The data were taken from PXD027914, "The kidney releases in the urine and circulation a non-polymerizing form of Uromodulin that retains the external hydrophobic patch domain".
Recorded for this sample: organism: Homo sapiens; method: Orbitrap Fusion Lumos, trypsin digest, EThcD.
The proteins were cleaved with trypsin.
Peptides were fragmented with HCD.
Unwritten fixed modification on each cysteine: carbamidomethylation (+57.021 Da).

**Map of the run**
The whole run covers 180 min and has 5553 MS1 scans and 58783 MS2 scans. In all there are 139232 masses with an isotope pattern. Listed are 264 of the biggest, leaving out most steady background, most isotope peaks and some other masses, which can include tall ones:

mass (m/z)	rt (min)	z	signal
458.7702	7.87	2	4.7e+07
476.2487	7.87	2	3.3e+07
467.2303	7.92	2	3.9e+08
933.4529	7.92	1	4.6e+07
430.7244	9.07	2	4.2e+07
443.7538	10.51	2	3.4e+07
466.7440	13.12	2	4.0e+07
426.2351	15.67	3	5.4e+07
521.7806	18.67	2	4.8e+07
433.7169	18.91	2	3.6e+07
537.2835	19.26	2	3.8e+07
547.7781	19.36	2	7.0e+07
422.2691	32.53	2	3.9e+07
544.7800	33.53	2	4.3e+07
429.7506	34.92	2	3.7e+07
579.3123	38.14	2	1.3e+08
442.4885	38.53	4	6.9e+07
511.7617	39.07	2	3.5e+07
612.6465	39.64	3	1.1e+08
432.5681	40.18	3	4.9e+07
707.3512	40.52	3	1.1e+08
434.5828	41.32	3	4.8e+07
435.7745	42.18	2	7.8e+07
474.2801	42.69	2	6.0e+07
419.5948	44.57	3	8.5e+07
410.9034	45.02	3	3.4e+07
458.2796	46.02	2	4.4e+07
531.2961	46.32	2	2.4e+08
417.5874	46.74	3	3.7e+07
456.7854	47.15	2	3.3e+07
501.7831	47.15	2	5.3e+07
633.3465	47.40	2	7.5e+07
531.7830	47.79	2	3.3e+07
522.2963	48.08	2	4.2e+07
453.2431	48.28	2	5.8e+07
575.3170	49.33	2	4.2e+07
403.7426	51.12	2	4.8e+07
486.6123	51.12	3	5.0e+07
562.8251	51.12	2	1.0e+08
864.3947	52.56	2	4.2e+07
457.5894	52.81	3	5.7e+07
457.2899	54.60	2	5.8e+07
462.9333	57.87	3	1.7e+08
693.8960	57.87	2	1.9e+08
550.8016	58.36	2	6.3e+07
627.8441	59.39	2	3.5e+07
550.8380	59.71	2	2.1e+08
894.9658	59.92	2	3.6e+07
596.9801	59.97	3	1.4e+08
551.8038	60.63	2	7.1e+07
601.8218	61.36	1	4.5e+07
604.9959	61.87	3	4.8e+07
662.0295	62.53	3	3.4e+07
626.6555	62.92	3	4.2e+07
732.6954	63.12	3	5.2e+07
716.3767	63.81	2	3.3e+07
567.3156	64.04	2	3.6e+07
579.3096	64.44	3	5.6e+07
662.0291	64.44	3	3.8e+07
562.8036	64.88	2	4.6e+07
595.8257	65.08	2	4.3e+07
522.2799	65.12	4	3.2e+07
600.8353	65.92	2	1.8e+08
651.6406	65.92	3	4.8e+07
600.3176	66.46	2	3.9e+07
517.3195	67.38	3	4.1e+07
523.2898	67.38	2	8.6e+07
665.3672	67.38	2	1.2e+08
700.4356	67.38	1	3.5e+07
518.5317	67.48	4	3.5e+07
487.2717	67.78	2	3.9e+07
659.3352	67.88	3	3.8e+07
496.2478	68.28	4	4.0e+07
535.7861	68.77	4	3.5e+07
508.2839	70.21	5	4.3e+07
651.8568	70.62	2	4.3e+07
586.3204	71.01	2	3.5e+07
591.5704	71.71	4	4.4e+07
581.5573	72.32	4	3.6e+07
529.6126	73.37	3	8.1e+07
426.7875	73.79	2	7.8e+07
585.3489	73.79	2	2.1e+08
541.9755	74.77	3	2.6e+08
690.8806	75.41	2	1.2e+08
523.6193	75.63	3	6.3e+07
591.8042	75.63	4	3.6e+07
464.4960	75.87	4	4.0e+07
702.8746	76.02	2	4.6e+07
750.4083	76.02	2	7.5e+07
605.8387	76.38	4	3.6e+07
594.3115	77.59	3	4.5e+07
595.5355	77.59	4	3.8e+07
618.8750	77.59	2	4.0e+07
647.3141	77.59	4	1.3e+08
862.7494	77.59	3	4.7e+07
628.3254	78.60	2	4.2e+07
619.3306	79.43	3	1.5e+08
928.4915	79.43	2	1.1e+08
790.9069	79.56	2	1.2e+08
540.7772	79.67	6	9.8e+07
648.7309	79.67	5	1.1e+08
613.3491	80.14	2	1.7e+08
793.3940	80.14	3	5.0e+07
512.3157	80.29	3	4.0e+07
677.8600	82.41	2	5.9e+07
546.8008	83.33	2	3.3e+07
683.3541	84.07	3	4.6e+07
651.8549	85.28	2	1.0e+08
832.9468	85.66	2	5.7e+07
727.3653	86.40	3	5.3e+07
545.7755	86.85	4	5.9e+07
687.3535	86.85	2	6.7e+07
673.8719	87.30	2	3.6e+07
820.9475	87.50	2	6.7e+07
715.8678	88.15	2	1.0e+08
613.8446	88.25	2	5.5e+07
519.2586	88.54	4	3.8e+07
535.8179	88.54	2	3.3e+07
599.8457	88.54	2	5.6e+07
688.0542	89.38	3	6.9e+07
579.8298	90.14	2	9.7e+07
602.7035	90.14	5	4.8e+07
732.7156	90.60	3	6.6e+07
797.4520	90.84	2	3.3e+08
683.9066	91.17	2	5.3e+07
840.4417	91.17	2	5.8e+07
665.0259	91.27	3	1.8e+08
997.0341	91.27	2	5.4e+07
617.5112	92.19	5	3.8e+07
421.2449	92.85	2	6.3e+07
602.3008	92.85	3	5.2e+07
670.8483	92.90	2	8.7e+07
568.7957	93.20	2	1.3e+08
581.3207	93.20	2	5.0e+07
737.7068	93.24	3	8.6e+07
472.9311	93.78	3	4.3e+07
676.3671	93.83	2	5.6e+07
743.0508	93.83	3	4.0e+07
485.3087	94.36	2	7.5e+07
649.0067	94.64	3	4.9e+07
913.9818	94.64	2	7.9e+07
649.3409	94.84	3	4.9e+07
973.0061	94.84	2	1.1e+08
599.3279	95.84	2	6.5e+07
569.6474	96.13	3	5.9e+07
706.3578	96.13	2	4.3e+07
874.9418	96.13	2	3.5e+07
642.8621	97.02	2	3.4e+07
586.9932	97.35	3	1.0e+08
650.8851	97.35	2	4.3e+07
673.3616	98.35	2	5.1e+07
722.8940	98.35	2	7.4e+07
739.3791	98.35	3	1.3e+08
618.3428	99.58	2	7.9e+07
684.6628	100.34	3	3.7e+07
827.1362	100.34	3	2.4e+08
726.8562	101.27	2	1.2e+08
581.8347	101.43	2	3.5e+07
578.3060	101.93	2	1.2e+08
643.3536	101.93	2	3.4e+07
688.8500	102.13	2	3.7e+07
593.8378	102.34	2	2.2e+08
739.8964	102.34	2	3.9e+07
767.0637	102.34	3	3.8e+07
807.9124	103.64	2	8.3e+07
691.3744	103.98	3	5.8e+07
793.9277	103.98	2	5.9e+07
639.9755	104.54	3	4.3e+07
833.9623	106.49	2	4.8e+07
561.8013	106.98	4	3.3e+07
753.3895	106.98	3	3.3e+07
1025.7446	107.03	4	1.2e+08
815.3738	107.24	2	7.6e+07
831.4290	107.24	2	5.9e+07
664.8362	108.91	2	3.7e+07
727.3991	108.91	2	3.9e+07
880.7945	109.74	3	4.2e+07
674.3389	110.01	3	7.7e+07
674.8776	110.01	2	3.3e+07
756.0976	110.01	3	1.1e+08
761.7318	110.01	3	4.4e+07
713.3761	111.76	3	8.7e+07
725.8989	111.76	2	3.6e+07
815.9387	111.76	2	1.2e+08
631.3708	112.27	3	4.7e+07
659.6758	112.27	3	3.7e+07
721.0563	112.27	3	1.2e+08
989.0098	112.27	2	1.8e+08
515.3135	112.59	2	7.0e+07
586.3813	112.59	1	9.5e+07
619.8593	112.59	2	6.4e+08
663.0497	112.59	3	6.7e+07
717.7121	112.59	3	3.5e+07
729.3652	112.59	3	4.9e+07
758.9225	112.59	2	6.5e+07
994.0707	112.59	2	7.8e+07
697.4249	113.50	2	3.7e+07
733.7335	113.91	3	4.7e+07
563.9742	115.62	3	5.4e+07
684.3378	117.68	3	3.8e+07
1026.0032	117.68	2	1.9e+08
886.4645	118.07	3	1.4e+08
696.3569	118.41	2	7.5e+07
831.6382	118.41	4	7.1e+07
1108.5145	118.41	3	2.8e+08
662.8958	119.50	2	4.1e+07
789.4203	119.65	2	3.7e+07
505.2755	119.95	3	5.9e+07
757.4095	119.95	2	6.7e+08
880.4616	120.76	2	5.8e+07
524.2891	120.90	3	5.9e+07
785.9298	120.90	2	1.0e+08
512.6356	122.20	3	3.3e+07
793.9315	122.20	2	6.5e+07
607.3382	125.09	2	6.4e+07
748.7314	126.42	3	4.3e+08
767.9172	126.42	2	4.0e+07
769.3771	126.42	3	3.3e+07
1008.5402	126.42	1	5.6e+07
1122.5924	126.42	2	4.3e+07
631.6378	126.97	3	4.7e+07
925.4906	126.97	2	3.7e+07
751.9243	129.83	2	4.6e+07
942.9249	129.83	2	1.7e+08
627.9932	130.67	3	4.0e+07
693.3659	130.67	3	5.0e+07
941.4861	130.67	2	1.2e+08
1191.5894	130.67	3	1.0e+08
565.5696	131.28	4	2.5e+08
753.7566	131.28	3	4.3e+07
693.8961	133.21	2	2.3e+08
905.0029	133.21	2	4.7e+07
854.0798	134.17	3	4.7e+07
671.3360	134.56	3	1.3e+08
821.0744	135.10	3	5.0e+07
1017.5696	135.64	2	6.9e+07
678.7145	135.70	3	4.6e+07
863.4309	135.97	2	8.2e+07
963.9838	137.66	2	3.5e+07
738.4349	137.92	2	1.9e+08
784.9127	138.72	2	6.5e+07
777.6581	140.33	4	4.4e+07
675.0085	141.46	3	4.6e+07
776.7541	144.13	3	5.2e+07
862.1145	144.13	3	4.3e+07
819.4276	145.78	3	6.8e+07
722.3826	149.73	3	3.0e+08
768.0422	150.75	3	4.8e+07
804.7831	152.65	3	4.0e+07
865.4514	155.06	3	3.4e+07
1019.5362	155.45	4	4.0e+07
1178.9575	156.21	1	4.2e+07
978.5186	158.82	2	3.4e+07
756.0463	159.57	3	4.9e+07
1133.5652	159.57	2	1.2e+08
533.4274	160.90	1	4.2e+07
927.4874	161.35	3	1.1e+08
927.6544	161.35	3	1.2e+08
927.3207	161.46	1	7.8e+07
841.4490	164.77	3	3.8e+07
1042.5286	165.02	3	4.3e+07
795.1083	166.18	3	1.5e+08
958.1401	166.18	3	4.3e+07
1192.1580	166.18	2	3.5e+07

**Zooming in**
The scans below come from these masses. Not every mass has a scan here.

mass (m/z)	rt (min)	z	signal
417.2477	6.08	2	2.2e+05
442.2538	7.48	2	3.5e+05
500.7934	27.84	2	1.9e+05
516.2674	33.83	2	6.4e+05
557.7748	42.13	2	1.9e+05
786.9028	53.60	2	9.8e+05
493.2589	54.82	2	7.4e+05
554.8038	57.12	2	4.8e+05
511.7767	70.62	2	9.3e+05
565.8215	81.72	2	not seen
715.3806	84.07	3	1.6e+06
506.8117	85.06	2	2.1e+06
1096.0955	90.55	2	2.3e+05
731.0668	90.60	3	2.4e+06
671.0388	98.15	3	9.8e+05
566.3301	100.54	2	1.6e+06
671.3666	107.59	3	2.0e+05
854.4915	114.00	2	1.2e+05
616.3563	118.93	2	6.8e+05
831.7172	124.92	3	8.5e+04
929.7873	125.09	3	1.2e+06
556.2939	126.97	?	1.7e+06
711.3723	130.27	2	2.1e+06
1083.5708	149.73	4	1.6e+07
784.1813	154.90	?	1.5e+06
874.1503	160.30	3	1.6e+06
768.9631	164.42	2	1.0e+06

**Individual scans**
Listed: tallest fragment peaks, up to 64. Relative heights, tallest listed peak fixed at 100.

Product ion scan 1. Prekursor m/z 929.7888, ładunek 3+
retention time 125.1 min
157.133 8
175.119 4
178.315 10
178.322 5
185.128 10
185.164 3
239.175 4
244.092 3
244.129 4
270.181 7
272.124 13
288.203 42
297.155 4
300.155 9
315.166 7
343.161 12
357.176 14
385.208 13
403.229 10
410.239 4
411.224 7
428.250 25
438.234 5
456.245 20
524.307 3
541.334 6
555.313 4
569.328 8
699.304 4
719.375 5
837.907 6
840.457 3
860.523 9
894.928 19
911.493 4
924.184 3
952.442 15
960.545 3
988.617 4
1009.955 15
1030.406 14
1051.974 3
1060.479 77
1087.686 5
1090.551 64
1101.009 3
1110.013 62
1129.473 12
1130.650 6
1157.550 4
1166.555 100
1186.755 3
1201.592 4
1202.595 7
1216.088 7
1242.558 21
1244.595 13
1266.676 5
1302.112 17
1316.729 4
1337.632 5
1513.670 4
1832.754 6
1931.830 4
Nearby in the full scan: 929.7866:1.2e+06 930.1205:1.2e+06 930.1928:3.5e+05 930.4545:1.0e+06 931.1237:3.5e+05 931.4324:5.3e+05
First choice: LADGVLVTDDNPRSEDPSQIFDDIR
Assignment confidence: near certain, 99%
Other candidates: none
Ion assignments: 157.133: a2, 175.119: y1, 185.128: b2, 244.092: internal-ADG, 270.181: internal-GVL, 272.124: internal-DGV, 288.203: y2, 300.155: b3, 343.161: internal-ADGV, 357.176: b4, 385.208: internal-DGVL, 403.229: y3, 428.250: a5, 438.234: b5-H2O, 456.245: b5, 541.334: a6, 569.328: b6, 837.907: y14(2+), 894.928: y15(2+), 952.442: y16(2+), 1009.955: y17(2+), 1051.974: y18-NH3(2+), 1060.479: y18(2+), 1090.551: y9, 1101.009: y19-H2O(2+), 1110.013: y19(2+), 1157.550: y20-H2O(2+), 1166.555: y20(2+), 1216.088: y21(2+), 1244.595: y22(2+), 1302.112: y23(2+), 1337.632: y24(2+)

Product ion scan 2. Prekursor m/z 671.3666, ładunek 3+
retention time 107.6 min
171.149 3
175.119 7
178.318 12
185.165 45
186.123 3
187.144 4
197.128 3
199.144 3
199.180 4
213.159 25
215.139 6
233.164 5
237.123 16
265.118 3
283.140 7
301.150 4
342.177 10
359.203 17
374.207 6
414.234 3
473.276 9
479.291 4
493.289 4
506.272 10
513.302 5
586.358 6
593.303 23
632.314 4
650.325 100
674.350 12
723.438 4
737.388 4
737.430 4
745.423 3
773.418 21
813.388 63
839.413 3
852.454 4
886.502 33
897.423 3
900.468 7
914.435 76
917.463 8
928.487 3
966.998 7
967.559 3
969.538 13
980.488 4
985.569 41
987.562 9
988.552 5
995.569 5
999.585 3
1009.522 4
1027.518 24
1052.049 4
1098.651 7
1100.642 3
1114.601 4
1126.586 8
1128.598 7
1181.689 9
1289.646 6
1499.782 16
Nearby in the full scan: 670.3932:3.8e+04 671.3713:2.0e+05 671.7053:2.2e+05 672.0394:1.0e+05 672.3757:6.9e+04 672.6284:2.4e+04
First choice: VLN[Deamidated]GKPLYVITYGSFPSR
Assignment confidence: near certain, 98%
Other candidates: none
Ion assignments: 175.119: y1, 185.165: a2, 186.123: internal-GK, 187.144: internal-IT-CO, 197.128: internal-IT-H2O, 213.159: b2, 215.139: internal-IT, 237.123: internal-TY-CO, 265.118: internal-TY, 301.150: internal-N[Deamidated]GK, 342.177: y3-NH3, 359.203: y3, 374.207: internal-PLY, 414.234: internal-LN[Deamidated]GK, 473.276: internal-PLYV, 493.289: b9(2+), 506.272: y4, 513.302: b5, 586.358: internal-PLYVI, 593.303: y5, 632.314: y6-H2O, 650.325: y6, 723.438: b7, 813.388: y7, 886.502: b8, 900.468: y16(2+), 914.435: y8, 967.559: b9-H2O, 985.569: b9, 1027.518: y9, 1098.651: b10, 1126.586: y10, 1181.689: b11-H2O, 1289.646: y11, 1499.782: y13

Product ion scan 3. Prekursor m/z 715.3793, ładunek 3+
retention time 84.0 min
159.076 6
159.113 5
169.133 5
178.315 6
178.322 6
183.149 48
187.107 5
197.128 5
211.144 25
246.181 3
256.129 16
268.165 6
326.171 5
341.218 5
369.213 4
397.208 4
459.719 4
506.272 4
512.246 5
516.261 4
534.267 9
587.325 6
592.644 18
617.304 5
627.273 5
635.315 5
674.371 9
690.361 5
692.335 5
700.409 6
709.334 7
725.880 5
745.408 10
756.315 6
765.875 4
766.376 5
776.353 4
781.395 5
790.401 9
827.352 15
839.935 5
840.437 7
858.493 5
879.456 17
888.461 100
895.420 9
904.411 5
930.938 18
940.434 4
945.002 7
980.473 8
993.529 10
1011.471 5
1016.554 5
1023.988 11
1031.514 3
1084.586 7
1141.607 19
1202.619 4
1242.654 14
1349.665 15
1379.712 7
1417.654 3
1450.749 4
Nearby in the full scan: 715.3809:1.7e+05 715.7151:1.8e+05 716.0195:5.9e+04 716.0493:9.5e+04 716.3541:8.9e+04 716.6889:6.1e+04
First choice: SAPLPVEAHTGPELAGEELVK
Assignment confidence: near certain, 99%
Other candidates: none
Ion assignments: 159.076: b2, 169.133: internal-PV-CO, 183.149: internal-PL-CO, 197.128: internal-PV, 211.144: internal-PL, 246.181: y2, 256.129: b3, 326.171: internal-PVE, 341.218: a4, 369.213: b4, 397.208: internal-PVEA, 534.267: internal-PVEAH, 635.315: internal-PVEAHT, 674.371: y6, 690.361: y13(2+), 725.880: y14(2+), 745.408: y7, 781.395: y15-H2O(2+), 790.401: y15(2+), 839.935: y16(2+), 840.437: y16(2+) iso1, 858.493: y8, 879.456: y17-H2O(2+), 888.461: y17(2+), 945.002: y18(2+), 993.529: y19(2+), 1084.586: y10, 1141.607: y11, 1242.654: y12, 1379.712: y13, 1450.749: y14

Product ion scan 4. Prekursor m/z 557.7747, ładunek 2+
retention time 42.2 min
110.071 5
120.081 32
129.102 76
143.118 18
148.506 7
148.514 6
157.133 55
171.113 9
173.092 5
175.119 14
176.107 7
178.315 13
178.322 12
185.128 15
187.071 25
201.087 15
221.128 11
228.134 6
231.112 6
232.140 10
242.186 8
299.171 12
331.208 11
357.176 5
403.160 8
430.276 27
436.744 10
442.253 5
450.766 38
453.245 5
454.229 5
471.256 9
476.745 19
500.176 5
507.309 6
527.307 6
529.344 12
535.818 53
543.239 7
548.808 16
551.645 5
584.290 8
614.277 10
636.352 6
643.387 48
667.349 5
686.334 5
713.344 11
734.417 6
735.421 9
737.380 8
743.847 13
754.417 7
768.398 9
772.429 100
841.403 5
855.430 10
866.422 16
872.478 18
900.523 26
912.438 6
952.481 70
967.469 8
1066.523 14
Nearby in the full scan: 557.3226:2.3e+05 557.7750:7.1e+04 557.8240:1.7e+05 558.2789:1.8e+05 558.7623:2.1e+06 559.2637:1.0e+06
First choice: FTELNEAYK
Assignment confidence: very likely, 90%
Other candidates: none
Ion assignments: 120.081: F immonium, 129.102: y1-H2O, 221.128: a2, 231.112: b2-H2O, 737.380: y6, 866.422: y7, 967.469: y8

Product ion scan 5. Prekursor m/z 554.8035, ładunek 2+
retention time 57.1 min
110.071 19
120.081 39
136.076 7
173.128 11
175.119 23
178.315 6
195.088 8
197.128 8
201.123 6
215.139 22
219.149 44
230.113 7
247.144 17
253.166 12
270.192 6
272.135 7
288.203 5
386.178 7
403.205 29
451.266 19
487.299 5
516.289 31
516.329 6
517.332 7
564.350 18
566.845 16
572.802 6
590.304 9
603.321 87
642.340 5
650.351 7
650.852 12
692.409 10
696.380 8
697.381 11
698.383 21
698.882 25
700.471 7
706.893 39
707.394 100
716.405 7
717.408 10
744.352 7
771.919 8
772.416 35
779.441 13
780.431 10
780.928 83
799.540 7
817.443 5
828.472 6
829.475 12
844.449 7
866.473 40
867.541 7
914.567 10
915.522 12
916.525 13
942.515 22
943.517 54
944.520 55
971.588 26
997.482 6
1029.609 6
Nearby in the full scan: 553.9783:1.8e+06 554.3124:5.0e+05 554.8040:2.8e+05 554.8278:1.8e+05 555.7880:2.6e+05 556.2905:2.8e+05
First choice: ELSSQIYLR
Assignment confidence: very likely, 90%
Other candidates: none
Ion assignments: 136.076: Y immonium, 175.119: y1, 215.139: a2, 270.192: y2-H2O, 288.203: y2, 451.266: y3, 564.350: y4, 692.409: y5, 779.441: y6, 866.473: y7
Looks chimeric with: VFLRPGTGNISINNR (3+), giving 247.144: b2, 403.205: y3, 516.289: y4, 516.329: b4, 603.321: y5, 716.405: y6, 828.472: b8, 942.515: b9

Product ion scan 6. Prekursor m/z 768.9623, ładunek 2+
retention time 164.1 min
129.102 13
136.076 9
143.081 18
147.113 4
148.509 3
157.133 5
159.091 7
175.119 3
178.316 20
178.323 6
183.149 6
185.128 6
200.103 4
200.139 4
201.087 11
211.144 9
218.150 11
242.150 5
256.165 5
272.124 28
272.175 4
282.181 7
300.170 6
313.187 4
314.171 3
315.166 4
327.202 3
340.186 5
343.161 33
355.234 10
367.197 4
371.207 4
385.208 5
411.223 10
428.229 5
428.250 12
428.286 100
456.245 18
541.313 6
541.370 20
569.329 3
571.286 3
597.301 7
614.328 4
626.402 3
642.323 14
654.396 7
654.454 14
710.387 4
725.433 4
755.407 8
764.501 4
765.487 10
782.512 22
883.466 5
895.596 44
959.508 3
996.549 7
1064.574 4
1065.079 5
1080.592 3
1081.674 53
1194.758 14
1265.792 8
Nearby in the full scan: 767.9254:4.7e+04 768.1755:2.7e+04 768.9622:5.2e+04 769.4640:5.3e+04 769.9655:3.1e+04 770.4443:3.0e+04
First choice: GAE[Methyl]ALWLQLLPLAK
Assignment confidence: likely, 65%
Other candidates: none
Ion assignments: 129.102: y1-H2O, 147.113: y1, 157.133: internal-AL-CO, 159.091: W immonium, 183.149: internal-LP-CO, 185.128: internal-AL, 200.139: y2-H2O, 211.144: internal-LP, 218.150: y2, 242.150: internal-LQ, 272.124: b3, 272.175: internal-LW-CO, 282.181: internal-PLA, 300.170: internal-LW, 315.166: a4, 343.161: b4, 355.234: internal-LQL, 371.207: internal-ALW, 428.229: internal-WLQ, 428.250: a5, 428.286: y4, 456.245: b5, 541.313: internal-LWLQ, 541.370: y5, 614.328: a6, 642.323: b6, 654.454: y6, 755.407: b7, 765.487: y7-NH3, 782.512: y7, 883.466: b8, 895.596: y8, 996.549: b9, 1081.674: y9, 1194.758: y10, 1265.792: y11

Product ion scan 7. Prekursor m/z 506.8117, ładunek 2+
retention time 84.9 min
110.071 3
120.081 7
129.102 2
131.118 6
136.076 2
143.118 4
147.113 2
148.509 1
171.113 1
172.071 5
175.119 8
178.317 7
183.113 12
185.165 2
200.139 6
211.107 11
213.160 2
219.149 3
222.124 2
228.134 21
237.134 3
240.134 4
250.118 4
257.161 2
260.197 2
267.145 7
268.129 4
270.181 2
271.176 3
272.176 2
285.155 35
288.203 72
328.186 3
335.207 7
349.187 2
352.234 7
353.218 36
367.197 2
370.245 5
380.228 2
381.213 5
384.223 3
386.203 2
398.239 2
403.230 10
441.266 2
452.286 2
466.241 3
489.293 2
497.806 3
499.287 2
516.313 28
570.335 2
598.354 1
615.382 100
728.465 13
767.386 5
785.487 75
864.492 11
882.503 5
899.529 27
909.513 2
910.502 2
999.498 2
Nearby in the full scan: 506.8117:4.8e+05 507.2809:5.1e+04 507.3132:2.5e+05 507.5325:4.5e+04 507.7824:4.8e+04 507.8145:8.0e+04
First choice: LNGIVLDLR
Assignment confidence: toss-up, 50%
Other candidates: LNGLVLDLR, toss-up, 50%
Ion assignments, assuming the first: 143.118: internal-GI-CO, 171.113: internal-GI, 172.071: internal-NG, 175.119: y1, 185.165: internal-IV-CO, 200.139: a2, 211.107: b2-NH3, 213.160: internal-IV, 228.134: b2, 257.161: a3, 267.145: b3-H2O, 268.129: b3-NH3, 270.181: internal-GIV, 271.176: y2-NH3, 285.155: b3, 288.203: y2, 328.186: internal-VLD, 370.245: a4, 380.228: b4-H2O, 381.213: b4-NH3, 384.223: internal-NGIV, 386.203: y3-NH3, 398.239: b4, 403.230: y3, 441.266: y8-H2O(2+), 497.806: prec-H2O(2+), 499.287: y4-NH3, 516.313: y4, 598.354: y5-NH3, 615.382: y5, 728.465: y6, 785.487: y7, 882.503: y8-NH3, 899.529: y8

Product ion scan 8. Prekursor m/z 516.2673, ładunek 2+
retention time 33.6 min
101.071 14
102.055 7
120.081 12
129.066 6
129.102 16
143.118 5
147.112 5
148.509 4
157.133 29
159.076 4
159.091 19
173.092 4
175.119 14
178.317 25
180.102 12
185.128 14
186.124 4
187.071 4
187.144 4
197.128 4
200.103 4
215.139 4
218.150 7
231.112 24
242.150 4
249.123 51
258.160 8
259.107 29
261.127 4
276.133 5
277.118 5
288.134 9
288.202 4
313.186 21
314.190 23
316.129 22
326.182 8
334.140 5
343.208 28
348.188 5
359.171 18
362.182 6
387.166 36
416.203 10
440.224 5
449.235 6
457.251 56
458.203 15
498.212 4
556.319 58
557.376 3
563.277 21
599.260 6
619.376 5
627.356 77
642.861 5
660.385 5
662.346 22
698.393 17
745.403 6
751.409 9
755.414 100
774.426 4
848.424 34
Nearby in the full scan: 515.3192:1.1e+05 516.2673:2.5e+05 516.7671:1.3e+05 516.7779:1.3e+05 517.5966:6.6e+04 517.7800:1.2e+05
First choice: EFGAAVNPAR
Assignment confidence: near certain, 99%
Other candidates: none
Ion assignments: 101.071: internal-GA-CO, 102.055: a1, 120.081: F immonium, 129.066: internal-GA, 175.119: y1, 200.103: internal-GAA, 242.150: internal-AAV, 249.123: a2, 259.107: b2-H2O, 276.133: internal-FGA, 277.118: b2, 316.129: b3-H2O, 326.182: y3-NH3, 334.140: b3, 343.208: y3, 387.166: b4-H2O, 440.224: y4-NH3, 457.251: y4, 458.203: b5-H2O, 556.319: y5, 627.356: y6, 698.393: y7, 755.414: y8
Looks chimeric with: AIWVNTSGGK (2+), giving 147.112: y1, 185.128: b2, 348.188: y4, 449.235: y5, 563.277: y6, 662.346: y7, 848.424: y8

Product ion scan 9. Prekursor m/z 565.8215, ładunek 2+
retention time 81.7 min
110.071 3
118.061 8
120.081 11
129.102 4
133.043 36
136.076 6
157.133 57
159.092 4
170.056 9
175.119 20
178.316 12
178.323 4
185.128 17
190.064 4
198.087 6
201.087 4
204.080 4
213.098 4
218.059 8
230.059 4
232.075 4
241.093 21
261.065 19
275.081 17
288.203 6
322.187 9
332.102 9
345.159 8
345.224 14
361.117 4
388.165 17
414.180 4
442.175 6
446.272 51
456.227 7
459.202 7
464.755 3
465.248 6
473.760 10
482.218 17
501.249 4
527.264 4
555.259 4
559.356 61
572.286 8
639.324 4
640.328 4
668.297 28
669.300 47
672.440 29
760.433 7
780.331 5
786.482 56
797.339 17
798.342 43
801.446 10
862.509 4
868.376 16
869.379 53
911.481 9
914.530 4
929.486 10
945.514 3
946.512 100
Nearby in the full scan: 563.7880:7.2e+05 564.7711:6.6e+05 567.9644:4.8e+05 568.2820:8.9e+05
First choice: AICNLITGLR
Assignment confidence: near certain, 99%
Other candidates: none
Ion assignments: 133.043: C(cam) immonium, 157.133: a2, 175.119: y1, 185.128: b2, 275.081: internal-CN, 288.203: y2, 345.159: b3, 345.224: y3, 388.165: internal-ICN, 442.175: b4-NH3, 446.272: y4, 459.202: b4, 464.755: y8-H2O(2+), 465.248: y8-NH3(2+), 473.760: y8(2+), 501.249: internal-ICNL, 555.259: b5-NH3, 559.356: y5, 572.286: b5, 672.440: y6, 786.482: y7, 929.486: y8-NH3, 946.512: y8

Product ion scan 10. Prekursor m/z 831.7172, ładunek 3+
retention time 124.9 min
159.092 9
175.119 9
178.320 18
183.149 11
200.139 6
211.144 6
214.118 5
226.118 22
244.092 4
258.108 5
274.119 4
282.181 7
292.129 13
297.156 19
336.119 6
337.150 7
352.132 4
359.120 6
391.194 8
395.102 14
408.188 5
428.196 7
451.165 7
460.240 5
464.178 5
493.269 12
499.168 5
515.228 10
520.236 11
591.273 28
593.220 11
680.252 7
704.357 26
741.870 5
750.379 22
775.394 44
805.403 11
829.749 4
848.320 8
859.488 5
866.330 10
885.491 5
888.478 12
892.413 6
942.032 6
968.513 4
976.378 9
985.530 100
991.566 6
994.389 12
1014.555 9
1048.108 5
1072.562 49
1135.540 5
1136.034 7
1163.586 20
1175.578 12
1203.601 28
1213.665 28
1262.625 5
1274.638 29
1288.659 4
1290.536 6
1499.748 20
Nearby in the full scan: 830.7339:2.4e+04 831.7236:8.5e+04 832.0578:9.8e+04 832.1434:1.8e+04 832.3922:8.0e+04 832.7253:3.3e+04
First choice: GDYQESWQPQAMSPIALAESER
Assignment confidence: near certain, 99%
Other candidates: none
Ion assignments: 159.092: W immonium, 175.119: y1, 183.149: internal-PI-CO, 211.144: internal-PI, 226.118: internal-QP, 258.108: internal-QE, 274.119: internal-SW, 282.181: internal-PIA, 292.129: internal-YQ, 297.156: internal-PQA, 336.119: b3, 391.194: y3, 428.196: internal-PQAM, 464.178: b4, 493.269: y9(2+), 515.228: internal-PQAMS, 520.236: y4, 591.273: y5, 593.220: b5, 680.252: b6, 704.357: y6, 741.870: y14-NH3(2+), 750.379: y14(2+), 775.394: y7, 805.403: y15-H2O(2+), 848.320: b7-H2O, 866.330: b7, 888.478: y8, 968.513: y9-NH3, 976.378: b8-H2O, 985.530: y9, 994.389: b8, 1072.562: y10, 1203.601: y11, 1274.638: y12, 1290.536: b11, 1499.748: y14

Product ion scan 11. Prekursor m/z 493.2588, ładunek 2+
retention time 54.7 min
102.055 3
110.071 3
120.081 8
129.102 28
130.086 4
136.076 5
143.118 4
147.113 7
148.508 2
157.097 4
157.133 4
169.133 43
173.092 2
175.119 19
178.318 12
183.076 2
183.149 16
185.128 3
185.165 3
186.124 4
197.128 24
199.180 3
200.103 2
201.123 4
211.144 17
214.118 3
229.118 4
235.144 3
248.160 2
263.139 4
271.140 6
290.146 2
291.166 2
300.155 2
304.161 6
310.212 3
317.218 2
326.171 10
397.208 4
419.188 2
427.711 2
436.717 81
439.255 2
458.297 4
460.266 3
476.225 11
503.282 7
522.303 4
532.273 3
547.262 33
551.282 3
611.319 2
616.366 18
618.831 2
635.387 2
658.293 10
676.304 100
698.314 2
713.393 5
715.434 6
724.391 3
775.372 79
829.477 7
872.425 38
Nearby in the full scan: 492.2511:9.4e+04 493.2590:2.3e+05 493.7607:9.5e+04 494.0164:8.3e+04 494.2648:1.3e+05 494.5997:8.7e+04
First choice: LPVEAWDR
Assignment confidence: near certain, 99%
Other candidates: none
Ion assignments: 102.055: E immonium, 169.133: internal-PV-CO, 175.119: y1, 183.149: a2, 197.128: internal-PV, 201.123: internal-VE-CO, 211.144: b2, 229.118: internal-VE, 290.146: y2, 300.155: internal-VEA, 310.212: b3, 326.171: internal-PVE, 397.208: internal-PVEA, 427.711: y7-H2O(2+), 436.717: y7(2+), 439.255: b4, 476.225: y3, 547.262: y4, 658.293: y5-H2O, 676.304: y5, 698.314: internal-PVEAWD, 775.372: y6, 872.425: y7

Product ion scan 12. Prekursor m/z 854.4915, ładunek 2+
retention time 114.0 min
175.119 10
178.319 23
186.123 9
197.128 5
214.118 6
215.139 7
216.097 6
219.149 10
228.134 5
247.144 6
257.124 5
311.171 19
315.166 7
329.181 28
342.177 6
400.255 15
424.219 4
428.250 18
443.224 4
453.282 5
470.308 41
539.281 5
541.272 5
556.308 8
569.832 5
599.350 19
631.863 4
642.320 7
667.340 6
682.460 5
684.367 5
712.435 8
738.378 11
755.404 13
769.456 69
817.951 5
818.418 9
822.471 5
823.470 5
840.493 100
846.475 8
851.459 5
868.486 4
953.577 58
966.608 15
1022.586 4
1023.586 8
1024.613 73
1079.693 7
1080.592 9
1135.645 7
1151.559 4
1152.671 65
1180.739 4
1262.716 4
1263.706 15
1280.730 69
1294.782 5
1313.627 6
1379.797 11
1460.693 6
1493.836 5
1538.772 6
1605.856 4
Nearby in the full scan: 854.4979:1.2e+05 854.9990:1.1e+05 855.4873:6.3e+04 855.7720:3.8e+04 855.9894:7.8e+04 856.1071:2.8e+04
First choice: ITNVQQAIAGLEPVVR
Assignment confidence: near certain, 99%
Other candidates: none
Ion assignments: 175.119: y1, 186.123: internal-NV-CO, 197.128: b2-H2O, 214.118: internal-NV, 215.139: b2, 216.097: internal-TN, 228.134: internal-VQ, 257.124: internal-QQ, 311.171: b3-H2O, 315.166: internal-TNV, 329.181: b3, 342.177: internal-NVQ, 400.255: a4, 428.250: b4, 443.224: internal-TNVQ, 453.282: y4-NH3, 470.308: y4, 539.281: b5-NH3, 556.308: b5, 599.350: y5, 631.863: y12-H2O(2+), 667.340: b6-NH3, 684.367: b6, 712.435: y6, 738.378: b7-NH3, 755.404: b7, 769.456: y7, 823.470: y8-NH3, 840.493: y8, 851.459: b8-NH3, 868.486: b8, 953.577: y9, 1024.613: y10, 1135.645: y11-NH3, 1152.671: y11, 1262.716: y12-H2O, 1263.706: y12-NH3, 1280.730: y12, 1379.797: y13, 1493.836: y14
Looks chimeric with: QASENTLGLNPIIALR (2+), giving 682.460: y6, 966.608: y9, 1079.693: y10, 1180.739: y11, 1294.782: y12

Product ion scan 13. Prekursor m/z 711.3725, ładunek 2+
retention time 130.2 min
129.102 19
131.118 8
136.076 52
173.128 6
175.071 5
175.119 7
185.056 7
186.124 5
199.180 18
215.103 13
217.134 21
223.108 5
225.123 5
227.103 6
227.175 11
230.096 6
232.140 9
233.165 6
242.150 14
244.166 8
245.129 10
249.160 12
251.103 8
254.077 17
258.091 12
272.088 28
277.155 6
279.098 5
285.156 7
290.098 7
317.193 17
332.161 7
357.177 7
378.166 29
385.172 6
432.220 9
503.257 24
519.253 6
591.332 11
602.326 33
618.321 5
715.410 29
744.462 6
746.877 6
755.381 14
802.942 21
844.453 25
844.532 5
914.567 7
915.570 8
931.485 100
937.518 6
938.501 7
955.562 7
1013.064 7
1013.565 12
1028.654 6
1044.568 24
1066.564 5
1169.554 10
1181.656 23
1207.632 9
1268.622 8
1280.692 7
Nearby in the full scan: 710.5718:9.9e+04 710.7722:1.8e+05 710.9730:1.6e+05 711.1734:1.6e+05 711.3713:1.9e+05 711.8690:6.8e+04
First choice: VDYLSELVADAAR
Assignment confidence: very likely, 90%
Other candidates: none
Ion assignments: 136.076: Y immonium, 175.119: y1, 215.103: b2, 249.160: internal-YL-CO, 251.103: internal-DY-CO, 277.155: internal-YL, 279.098: internal-DY, 317.193: y3, 357.177: internal-VADA, 378.166: b3, 432.220: y4, 503.257: y5, 602.326: y6, 715.410: y7, 844.453: y8, 931.485: y9, 1044.568: y10, 1207.632: y11

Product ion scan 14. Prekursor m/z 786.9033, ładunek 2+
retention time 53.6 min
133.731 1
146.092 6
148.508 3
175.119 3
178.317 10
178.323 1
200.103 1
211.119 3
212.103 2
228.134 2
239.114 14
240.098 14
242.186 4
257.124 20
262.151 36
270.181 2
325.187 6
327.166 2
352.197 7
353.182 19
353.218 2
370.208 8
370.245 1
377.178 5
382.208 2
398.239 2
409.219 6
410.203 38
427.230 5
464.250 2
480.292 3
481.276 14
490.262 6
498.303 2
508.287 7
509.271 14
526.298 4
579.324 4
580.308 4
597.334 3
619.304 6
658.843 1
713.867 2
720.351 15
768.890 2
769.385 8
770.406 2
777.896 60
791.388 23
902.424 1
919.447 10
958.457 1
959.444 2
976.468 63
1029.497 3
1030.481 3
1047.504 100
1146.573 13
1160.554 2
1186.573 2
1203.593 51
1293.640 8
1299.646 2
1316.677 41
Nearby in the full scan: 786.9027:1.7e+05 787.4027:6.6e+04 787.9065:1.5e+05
First choice: QQLGVAGQATELDSR
Assignment confidence: near certain, 99%
Other candidates: none
Ion assignments: 175.119: y1, 200.103: internal-QA, 228.134: internal-GVA, 239.114: b2-H2O, 240.098: b2-NH3, 257.124: b2, 262.151: y2, 270.181: internal-LGV, 352.197: b3-H2O, 353.182: b3-NH3, 370.208: b3, 377.178: y3, 398.239: internal-QLGV, 409.219: b4-H2O, 410.203: b4-NH3, 427.230: b4, 490.262: y4, 498.303: a5, 508.287: b5-H2O, 509.271: b5-NH3, 526.298: b5, 579.324: b6-H2O, 580.308: b6-NH3, 597.334: b6, 619.304: y5, 658.843: y13(2+), 713.867: y14-H2O(2+), 720.351: y6, 777.896: prec-H2O(2+), 791.388: y7, 902.424: y8-NH3, 919.447: y8, 958.457: y9-H2O, 959.444: y9-NH3, 976.468: y9, 1029.497: y10-H2O, 1030.481: y10-NH3, 1047.504: y10, 1146.573: y11, 1186.573: y12-NH3, 1203.593: y12, 1293.640: b13-H2O, 1299.646: y13-NH3, 1316.677: y13

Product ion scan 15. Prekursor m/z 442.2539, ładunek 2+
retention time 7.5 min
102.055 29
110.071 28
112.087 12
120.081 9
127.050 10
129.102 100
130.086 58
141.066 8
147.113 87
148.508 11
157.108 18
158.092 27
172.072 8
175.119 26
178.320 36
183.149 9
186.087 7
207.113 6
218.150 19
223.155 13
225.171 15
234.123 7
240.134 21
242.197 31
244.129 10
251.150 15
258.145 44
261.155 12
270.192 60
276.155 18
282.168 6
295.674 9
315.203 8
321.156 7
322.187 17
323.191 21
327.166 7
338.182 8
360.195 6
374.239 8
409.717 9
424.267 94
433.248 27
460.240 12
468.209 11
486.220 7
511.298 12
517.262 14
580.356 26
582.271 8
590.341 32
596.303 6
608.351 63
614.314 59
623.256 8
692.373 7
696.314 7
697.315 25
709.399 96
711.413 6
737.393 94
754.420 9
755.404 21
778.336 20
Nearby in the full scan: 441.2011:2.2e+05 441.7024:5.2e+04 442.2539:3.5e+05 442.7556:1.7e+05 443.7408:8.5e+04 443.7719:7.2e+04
First choice: RIPGPSEK
Assignment confidence: near certain, 99%
Other candidates: none
Ion assignments: 102.055: E immonium, 112.087: R-NH3 immonium, 129.102: y1-H2O, 130.086: y1-NH3, 147.113: y1, 242.197: a2, 258.145: y2-H2O, 270.192: b2, 276.155: y2, 295.674: b6-H2O(2+), 360.195: b7-H2O(2+), 424.267: b4, 433.248: prec-H2O(2+), 460.240: y4, 468.209: internal-PGPSE, 517.262: y5, 580.356: a6, 590.341: b6-H2O, 596.303: y6-H2O, 608.351: b6, 614.314: y6, 709.399: a7, 737.393: b7

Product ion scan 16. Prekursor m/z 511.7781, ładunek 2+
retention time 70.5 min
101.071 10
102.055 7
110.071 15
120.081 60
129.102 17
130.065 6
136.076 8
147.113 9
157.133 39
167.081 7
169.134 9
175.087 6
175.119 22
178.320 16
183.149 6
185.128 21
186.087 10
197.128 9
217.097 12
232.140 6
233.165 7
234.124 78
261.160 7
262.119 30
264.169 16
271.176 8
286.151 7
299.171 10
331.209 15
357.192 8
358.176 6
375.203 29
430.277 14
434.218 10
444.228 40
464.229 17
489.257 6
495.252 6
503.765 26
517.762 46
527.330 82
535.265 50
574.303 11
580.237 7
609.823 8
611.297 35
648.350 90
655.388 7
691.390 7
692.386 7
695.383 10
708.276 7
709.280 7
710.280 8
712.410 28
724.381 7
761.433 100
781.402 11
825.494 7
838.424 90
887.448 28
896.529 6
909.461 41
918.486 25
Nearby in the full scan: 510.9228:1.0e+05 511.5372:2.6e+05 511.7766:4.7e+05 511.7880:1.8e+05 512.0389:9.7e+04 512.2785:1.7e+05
First choice: NFLLTMQR
Assignment confidence: very likely, 95%
Other candidates: none
Ion assignments: 101.071: Q immonium, 120.081: F immonium, 175.119: y1, 234.124: a2, 262.119: b2, 286.151: y2-NH3, 357.192: b3-H2O, 358.176: b3-NH3, 375.203: b3, 434.218: y3, 535.265: y4, 648.350: y5, 761.433: y6
Looks chimeric with: LAGGLFGTMR (2+), giving 185.128: b2, 299.171: b4, 464.229: y4, 611.297: y5, 724.381: y6, 781.402: y7, 838.424: y8, 909.461: y9

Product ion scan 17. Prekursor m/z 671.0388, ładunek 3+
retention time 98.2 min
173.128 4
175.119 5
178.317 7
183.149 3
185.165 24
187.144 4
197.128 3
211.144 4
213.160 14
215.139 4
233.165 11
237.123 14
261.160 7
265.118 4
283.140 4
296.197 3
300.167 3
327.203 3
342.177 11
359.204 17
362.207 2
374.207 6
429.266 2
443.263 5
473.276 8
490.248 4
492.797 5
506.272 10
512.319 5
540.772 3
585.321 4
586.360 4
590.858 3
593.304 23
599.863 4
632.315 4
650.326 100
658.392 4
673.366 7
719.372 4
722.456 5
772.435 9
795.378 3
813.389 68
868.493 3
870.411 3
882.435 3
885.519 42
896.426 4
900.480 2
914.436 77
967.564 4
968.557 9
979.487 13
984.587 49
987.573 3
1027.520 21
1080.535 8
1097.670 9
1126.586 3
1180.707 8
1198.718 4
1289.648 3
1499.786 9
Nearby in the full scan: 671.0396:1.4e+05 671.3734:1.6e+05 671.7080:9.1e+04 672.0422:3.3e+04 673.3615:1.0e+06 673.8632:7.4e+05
Relative to scan 2, this peptide measures about 0.98 Da lighter. Shared peaks include scan 2's y5, y6, y7, y8, y9, y10, y11 and y13. Shifted by that mass, divided by the ion's charge: scan 2's b5 to 512.319, b7 to 722.456, b8 to 885.519, b9 to 984.587, b9(2+) to 492.797.
First choice: VLNGKPLYVITYGSFPSR
Assignment confidence: near certain, 99%
Other candidates: none
Ion assignments: 175.119: y1, 183.149: internal-PL-CO, 185.165: a2, 187.144: internal-IT-CO, 197.128: internal-IT-H2O, 211.144: internal-PL, 213.160: b2, 215.139: internal-IT, 237.123: internal-TY-CO, 265.118: internal-TY, 300.167: internal-NGK, 327.203: b3, 342.177: y3-NH3, 359.204: y3, 374.207: internal-PLY, 443.263: b8(2+), 473.276: internal-PLYV, 492.797: b9(2+), 506.272: y4, 512.319: b5, 586.360: internal-PLYVI, 590.858: b11-H2O(2+), 593.304: y5, 599.863: b11(2+), 632.315: y6-H2O, 650.326: y6, 722.456: b7, 795.378: y7-H2O, 813.389: y7, 868.493: b8-NH3, 885.519: b8, 896.426: y8-H2O, 914.436: y8, 967.564: b9-NH3, 984.587: b9, 1027.520: y9, 1097.670: b10, 1126.586: y10, 1180.707: b11-H2O, 1198.718: b11, 1289.648: y11, 1499.786: y13

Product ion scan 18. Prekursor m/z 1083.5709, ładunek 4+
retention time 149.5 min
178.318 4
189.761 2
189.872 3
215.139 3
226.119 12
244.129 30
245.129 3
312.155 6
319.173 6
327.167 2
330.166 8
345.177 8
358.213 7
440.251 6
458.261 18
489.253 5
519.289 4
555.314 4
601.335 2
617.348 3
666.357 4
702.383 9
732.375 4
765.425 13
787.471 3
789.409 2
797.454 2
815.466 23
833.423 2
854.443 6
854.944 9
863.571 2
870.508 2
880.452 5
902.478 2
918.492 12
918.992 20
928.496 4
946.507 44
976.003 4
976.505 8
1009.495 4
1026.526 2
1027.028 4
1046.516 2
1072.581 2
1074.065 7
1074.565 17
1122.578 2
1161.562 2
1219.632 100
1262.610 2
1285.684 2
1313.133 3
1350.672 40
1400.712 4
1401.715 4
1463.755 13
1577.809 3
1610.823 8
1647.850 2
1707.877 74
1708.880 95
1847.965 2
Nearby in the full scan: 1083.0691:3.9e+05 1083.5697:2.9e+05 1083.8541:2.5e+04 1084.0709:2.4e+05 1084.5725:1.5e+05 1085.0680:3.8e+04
First choice: no confident match

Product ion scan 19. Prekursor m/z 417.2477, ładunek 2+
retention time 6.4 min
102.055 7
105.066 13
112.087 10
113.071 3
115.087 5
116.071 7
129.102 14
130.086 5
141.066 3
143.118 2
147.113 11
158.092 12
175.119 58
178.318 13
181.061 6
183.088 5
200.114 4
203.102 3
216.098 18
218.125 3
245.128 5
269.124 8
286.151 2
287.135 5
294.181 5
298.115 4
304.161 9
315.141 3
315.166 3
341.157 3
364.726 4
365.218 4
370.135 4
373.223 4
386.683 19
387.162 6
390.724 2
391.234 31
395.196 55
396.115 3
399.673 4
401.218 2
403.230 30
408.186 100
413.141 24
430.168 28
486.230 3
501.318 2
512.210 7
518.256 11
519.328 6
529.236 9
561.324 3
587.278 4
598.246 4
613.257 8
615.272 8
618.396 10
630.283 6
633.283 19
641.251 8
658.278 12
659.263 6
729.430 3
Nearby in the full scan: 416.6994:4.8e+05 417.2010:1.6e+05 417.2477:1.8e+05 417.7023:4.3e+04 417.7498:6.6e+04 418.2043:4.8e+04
First choice: SQVKPFK
Assignment confidence: likely, 80%
Other candidates: none
Ion assignments: 129.102: y1-H2O, 130.086: y1-NH3, 147.113: y1, 216.098: b2, 294.181: y2, 315.166: b3, 365.218: y6-NH3(2+), 373.223: y3-H2O, 391.234: y3, 501.318: y4-H2O, 519.328: y4, 618.396: y5, 729.430: y6-NH3

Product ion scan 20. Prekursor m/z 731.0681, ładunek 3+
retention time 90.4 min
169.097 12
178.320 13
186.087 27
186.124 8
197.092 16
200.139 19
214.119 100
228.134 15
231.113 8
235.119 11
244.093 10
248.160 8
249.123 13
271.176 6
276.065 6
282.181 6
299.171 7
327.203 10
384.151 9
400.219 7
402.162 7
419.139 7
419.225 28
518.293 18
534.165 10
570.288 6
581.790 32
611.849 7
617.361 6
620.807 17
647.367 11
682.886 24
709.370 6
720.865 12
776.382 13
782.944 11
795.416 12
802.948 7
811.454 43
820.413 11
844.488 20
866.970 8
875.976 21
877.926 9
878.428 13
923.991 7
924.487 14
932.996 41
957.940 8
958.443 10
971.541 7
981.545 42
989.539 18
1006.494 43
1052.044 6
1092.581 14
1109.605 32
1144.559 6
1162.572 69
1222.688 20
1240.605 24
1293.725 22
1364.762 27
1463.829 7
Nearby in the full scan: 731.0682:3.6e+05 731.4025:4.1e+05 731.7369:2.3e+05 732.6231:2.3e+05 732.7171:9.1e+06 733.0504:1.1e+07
First choice: VNINEGTVAAIQHINVVGNTK
Assignment confidence: near certain, 99%
Other candidates: none
Ion assignments: 186.124: a2, 197.092: b2-NH3, 200.139: internal-NI-CO, 214.119: b2, 228.134: internal-NI, 244.093: internal-NE, 248.160: y2, 327.203: b3, 402.162: internal-NEGT, 419.225: y4, 518.293: y5, 570.288: b5, 611.849: y11(2+), 617.361: y6, 647.367: y12(2+), 682.886: y13(2+), 782.944: y15(2+), 802.948: y16-NH3(2+), 811.454: y16(2+), 844.488: y8, 866.970: y17-H2O(2+), 875.976: y17(2+), 923.991: y18-H2O(2+), 924.487: y18-NH3(2+), 932.996: y18(2+), 981.545: y9, 989.539: y19(2+), 1092.581: y10-NH3, 1109.605: y10, 1222.688: y11, 1293.725: y12, 1364.762: y13, 1463.829: y14

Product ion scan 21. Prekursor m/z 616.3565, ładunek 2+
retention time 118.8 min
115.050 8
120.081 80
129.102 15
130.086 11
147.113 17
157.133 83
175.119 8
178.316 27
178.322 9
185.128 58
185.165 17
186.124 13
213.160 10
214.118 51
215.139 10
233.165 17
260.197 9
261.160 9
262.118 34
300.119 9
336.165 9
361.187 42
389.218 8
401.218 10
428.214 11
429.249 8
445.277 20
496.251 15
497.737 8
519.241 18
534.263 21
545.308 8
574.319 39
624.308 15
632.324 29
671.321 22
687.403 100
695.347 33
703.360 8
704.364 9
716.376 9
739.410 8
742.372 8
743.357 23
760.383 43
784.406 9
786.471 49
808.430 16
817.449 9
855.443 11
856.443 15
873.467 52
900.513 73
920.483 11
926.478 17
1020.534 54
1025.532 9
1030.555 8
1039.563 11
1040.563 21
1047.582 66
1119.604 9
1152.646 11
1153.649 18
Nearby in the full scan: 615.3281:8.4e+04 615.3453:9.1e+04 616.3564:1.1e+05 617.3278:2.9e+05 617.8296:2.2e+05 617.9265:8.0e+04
First choice: ALFNVLENAIK
Assignment confidence: near certain, 99%
Other candidates: none
Ion assignments: 120.081: F immonium, 129.102: y1-H2O, 130.086: y1-NH3, 147.113: y1, 157.133: a2, 185.128: b2, 185.165: internal-VL-CO, 186.124: internal-NV-CO, 213.160: internal-VL, 214.118: internal-NV, 233.165: internal-LF-CO, 260.197: y2, 261.160: internal-LF, 262.118: internal-FN, 361.187: internal-FNV, 428.214: internal-LENA, 445.277: y4, 545.308: b5, 574.319: y5, 687.403: y6, 786.471: y7, 900.513: y8, 1030.555: y9-NH3, 1047.582: y9

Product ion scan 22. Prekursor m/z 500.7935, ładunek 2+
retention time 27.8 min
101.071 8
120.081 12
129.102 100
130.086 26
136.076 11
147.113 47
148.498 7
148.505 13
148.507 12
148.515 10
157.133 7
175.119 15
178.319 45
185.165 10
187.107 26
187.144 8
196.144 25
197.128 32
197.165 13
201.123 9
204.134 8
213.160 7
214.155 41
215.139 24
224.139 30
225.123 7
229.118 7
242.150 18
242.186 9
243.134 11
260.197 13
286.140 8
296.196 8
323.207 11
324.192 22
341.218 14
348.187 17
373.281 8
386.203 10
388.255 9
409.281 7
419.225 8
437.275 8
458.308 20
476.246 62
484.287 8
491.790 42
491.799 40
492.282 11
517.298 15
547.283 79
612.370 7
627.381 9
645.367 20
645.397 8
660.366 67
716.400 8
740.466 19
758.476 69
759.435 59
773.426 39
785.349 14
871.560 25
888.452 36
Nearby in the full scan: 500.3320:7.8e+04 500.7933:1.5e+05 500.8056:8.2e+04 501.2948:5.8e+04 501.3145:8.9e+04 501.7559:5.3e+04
First choice: QLVLAGAGSGK
Assignment confidence: near certain, 99%
Other candidates: none
Ion assignments: 101.071: a1, 129.102: y1-H2O, 130.086: y1-NH3, 147.113: y1, 185.165: internal-LV-CO, 187.107: y2-NH3, 204.134: y2, 213.160: internal-LV, 214.155: a2, 224.139: b2-H2O, 225.123: b2-NH3, 242.150: b2, 323.207: b3-H2O, 324.192: b3-NH3, 341.218: b3, 348.187: y4, 419.225: y5, 437.275: b4-NH3, 476.246: y6, 491.790: prec-H2O(2+), 492.282: prec-NH3(2+), 547.283: y7, 660.366: y8, 759.435: y9
Looks chimeric with: KIANSILIK (2+), giving 242.186: b2, 260.197: y2, 373.281: y3, 627.381: b6, 740.466: b7, 758.476: y7, 871.560: y8

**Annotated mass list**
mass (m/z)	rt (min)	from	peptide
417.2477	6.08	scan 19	SQVKPFK (uncertain)
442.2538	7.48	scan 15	RIPGPSEK
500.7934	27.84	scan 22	QLVLAGAGSGK
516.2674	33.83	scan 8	EFGAAVNPAR
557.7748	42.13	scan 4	FTELNEAYK
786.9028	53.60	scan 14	QQLGVAGQATELDSR
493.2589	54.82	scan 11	LPVEAWDR
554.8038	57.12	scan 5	ELSSQIYLR
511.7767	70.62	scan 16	NFLLTMQR
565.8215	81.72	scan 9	AICNLITGLR
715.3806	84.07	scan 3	SAPLPVEAHTGPELAGEELVK
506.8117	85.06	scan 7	LNGIVLDLR (I or L uncertain)
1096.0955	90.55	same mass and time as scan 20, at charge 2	VNINEGTVAAIQHINVVGNTK
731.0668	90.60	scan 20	VNINEGTVAAIQHINVVGNTK
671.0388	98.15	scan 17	VLNGKPLYVITYGSFPSR
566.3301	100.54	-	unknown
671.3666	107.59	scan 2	VLN[Deamidated]GKPLYVITYGSFPSR
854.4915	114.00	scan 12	ITNVQQAIAGLEPVVR
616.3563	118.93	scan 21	ALFNVLENAIK
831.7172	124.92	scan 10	GDYQESWQPQAMSPIALAESER
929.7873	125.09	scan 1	LADGVLVTDDNPRSEDPSQIFDDIR
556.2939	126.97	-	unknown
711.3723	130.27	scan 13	VDYLSELVADAAR
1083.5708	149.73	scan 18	unknown
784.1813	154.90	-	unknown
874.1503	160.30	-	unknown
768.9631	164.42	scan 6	GAE[Methyl]ALWLQLLPLAK (uncertain)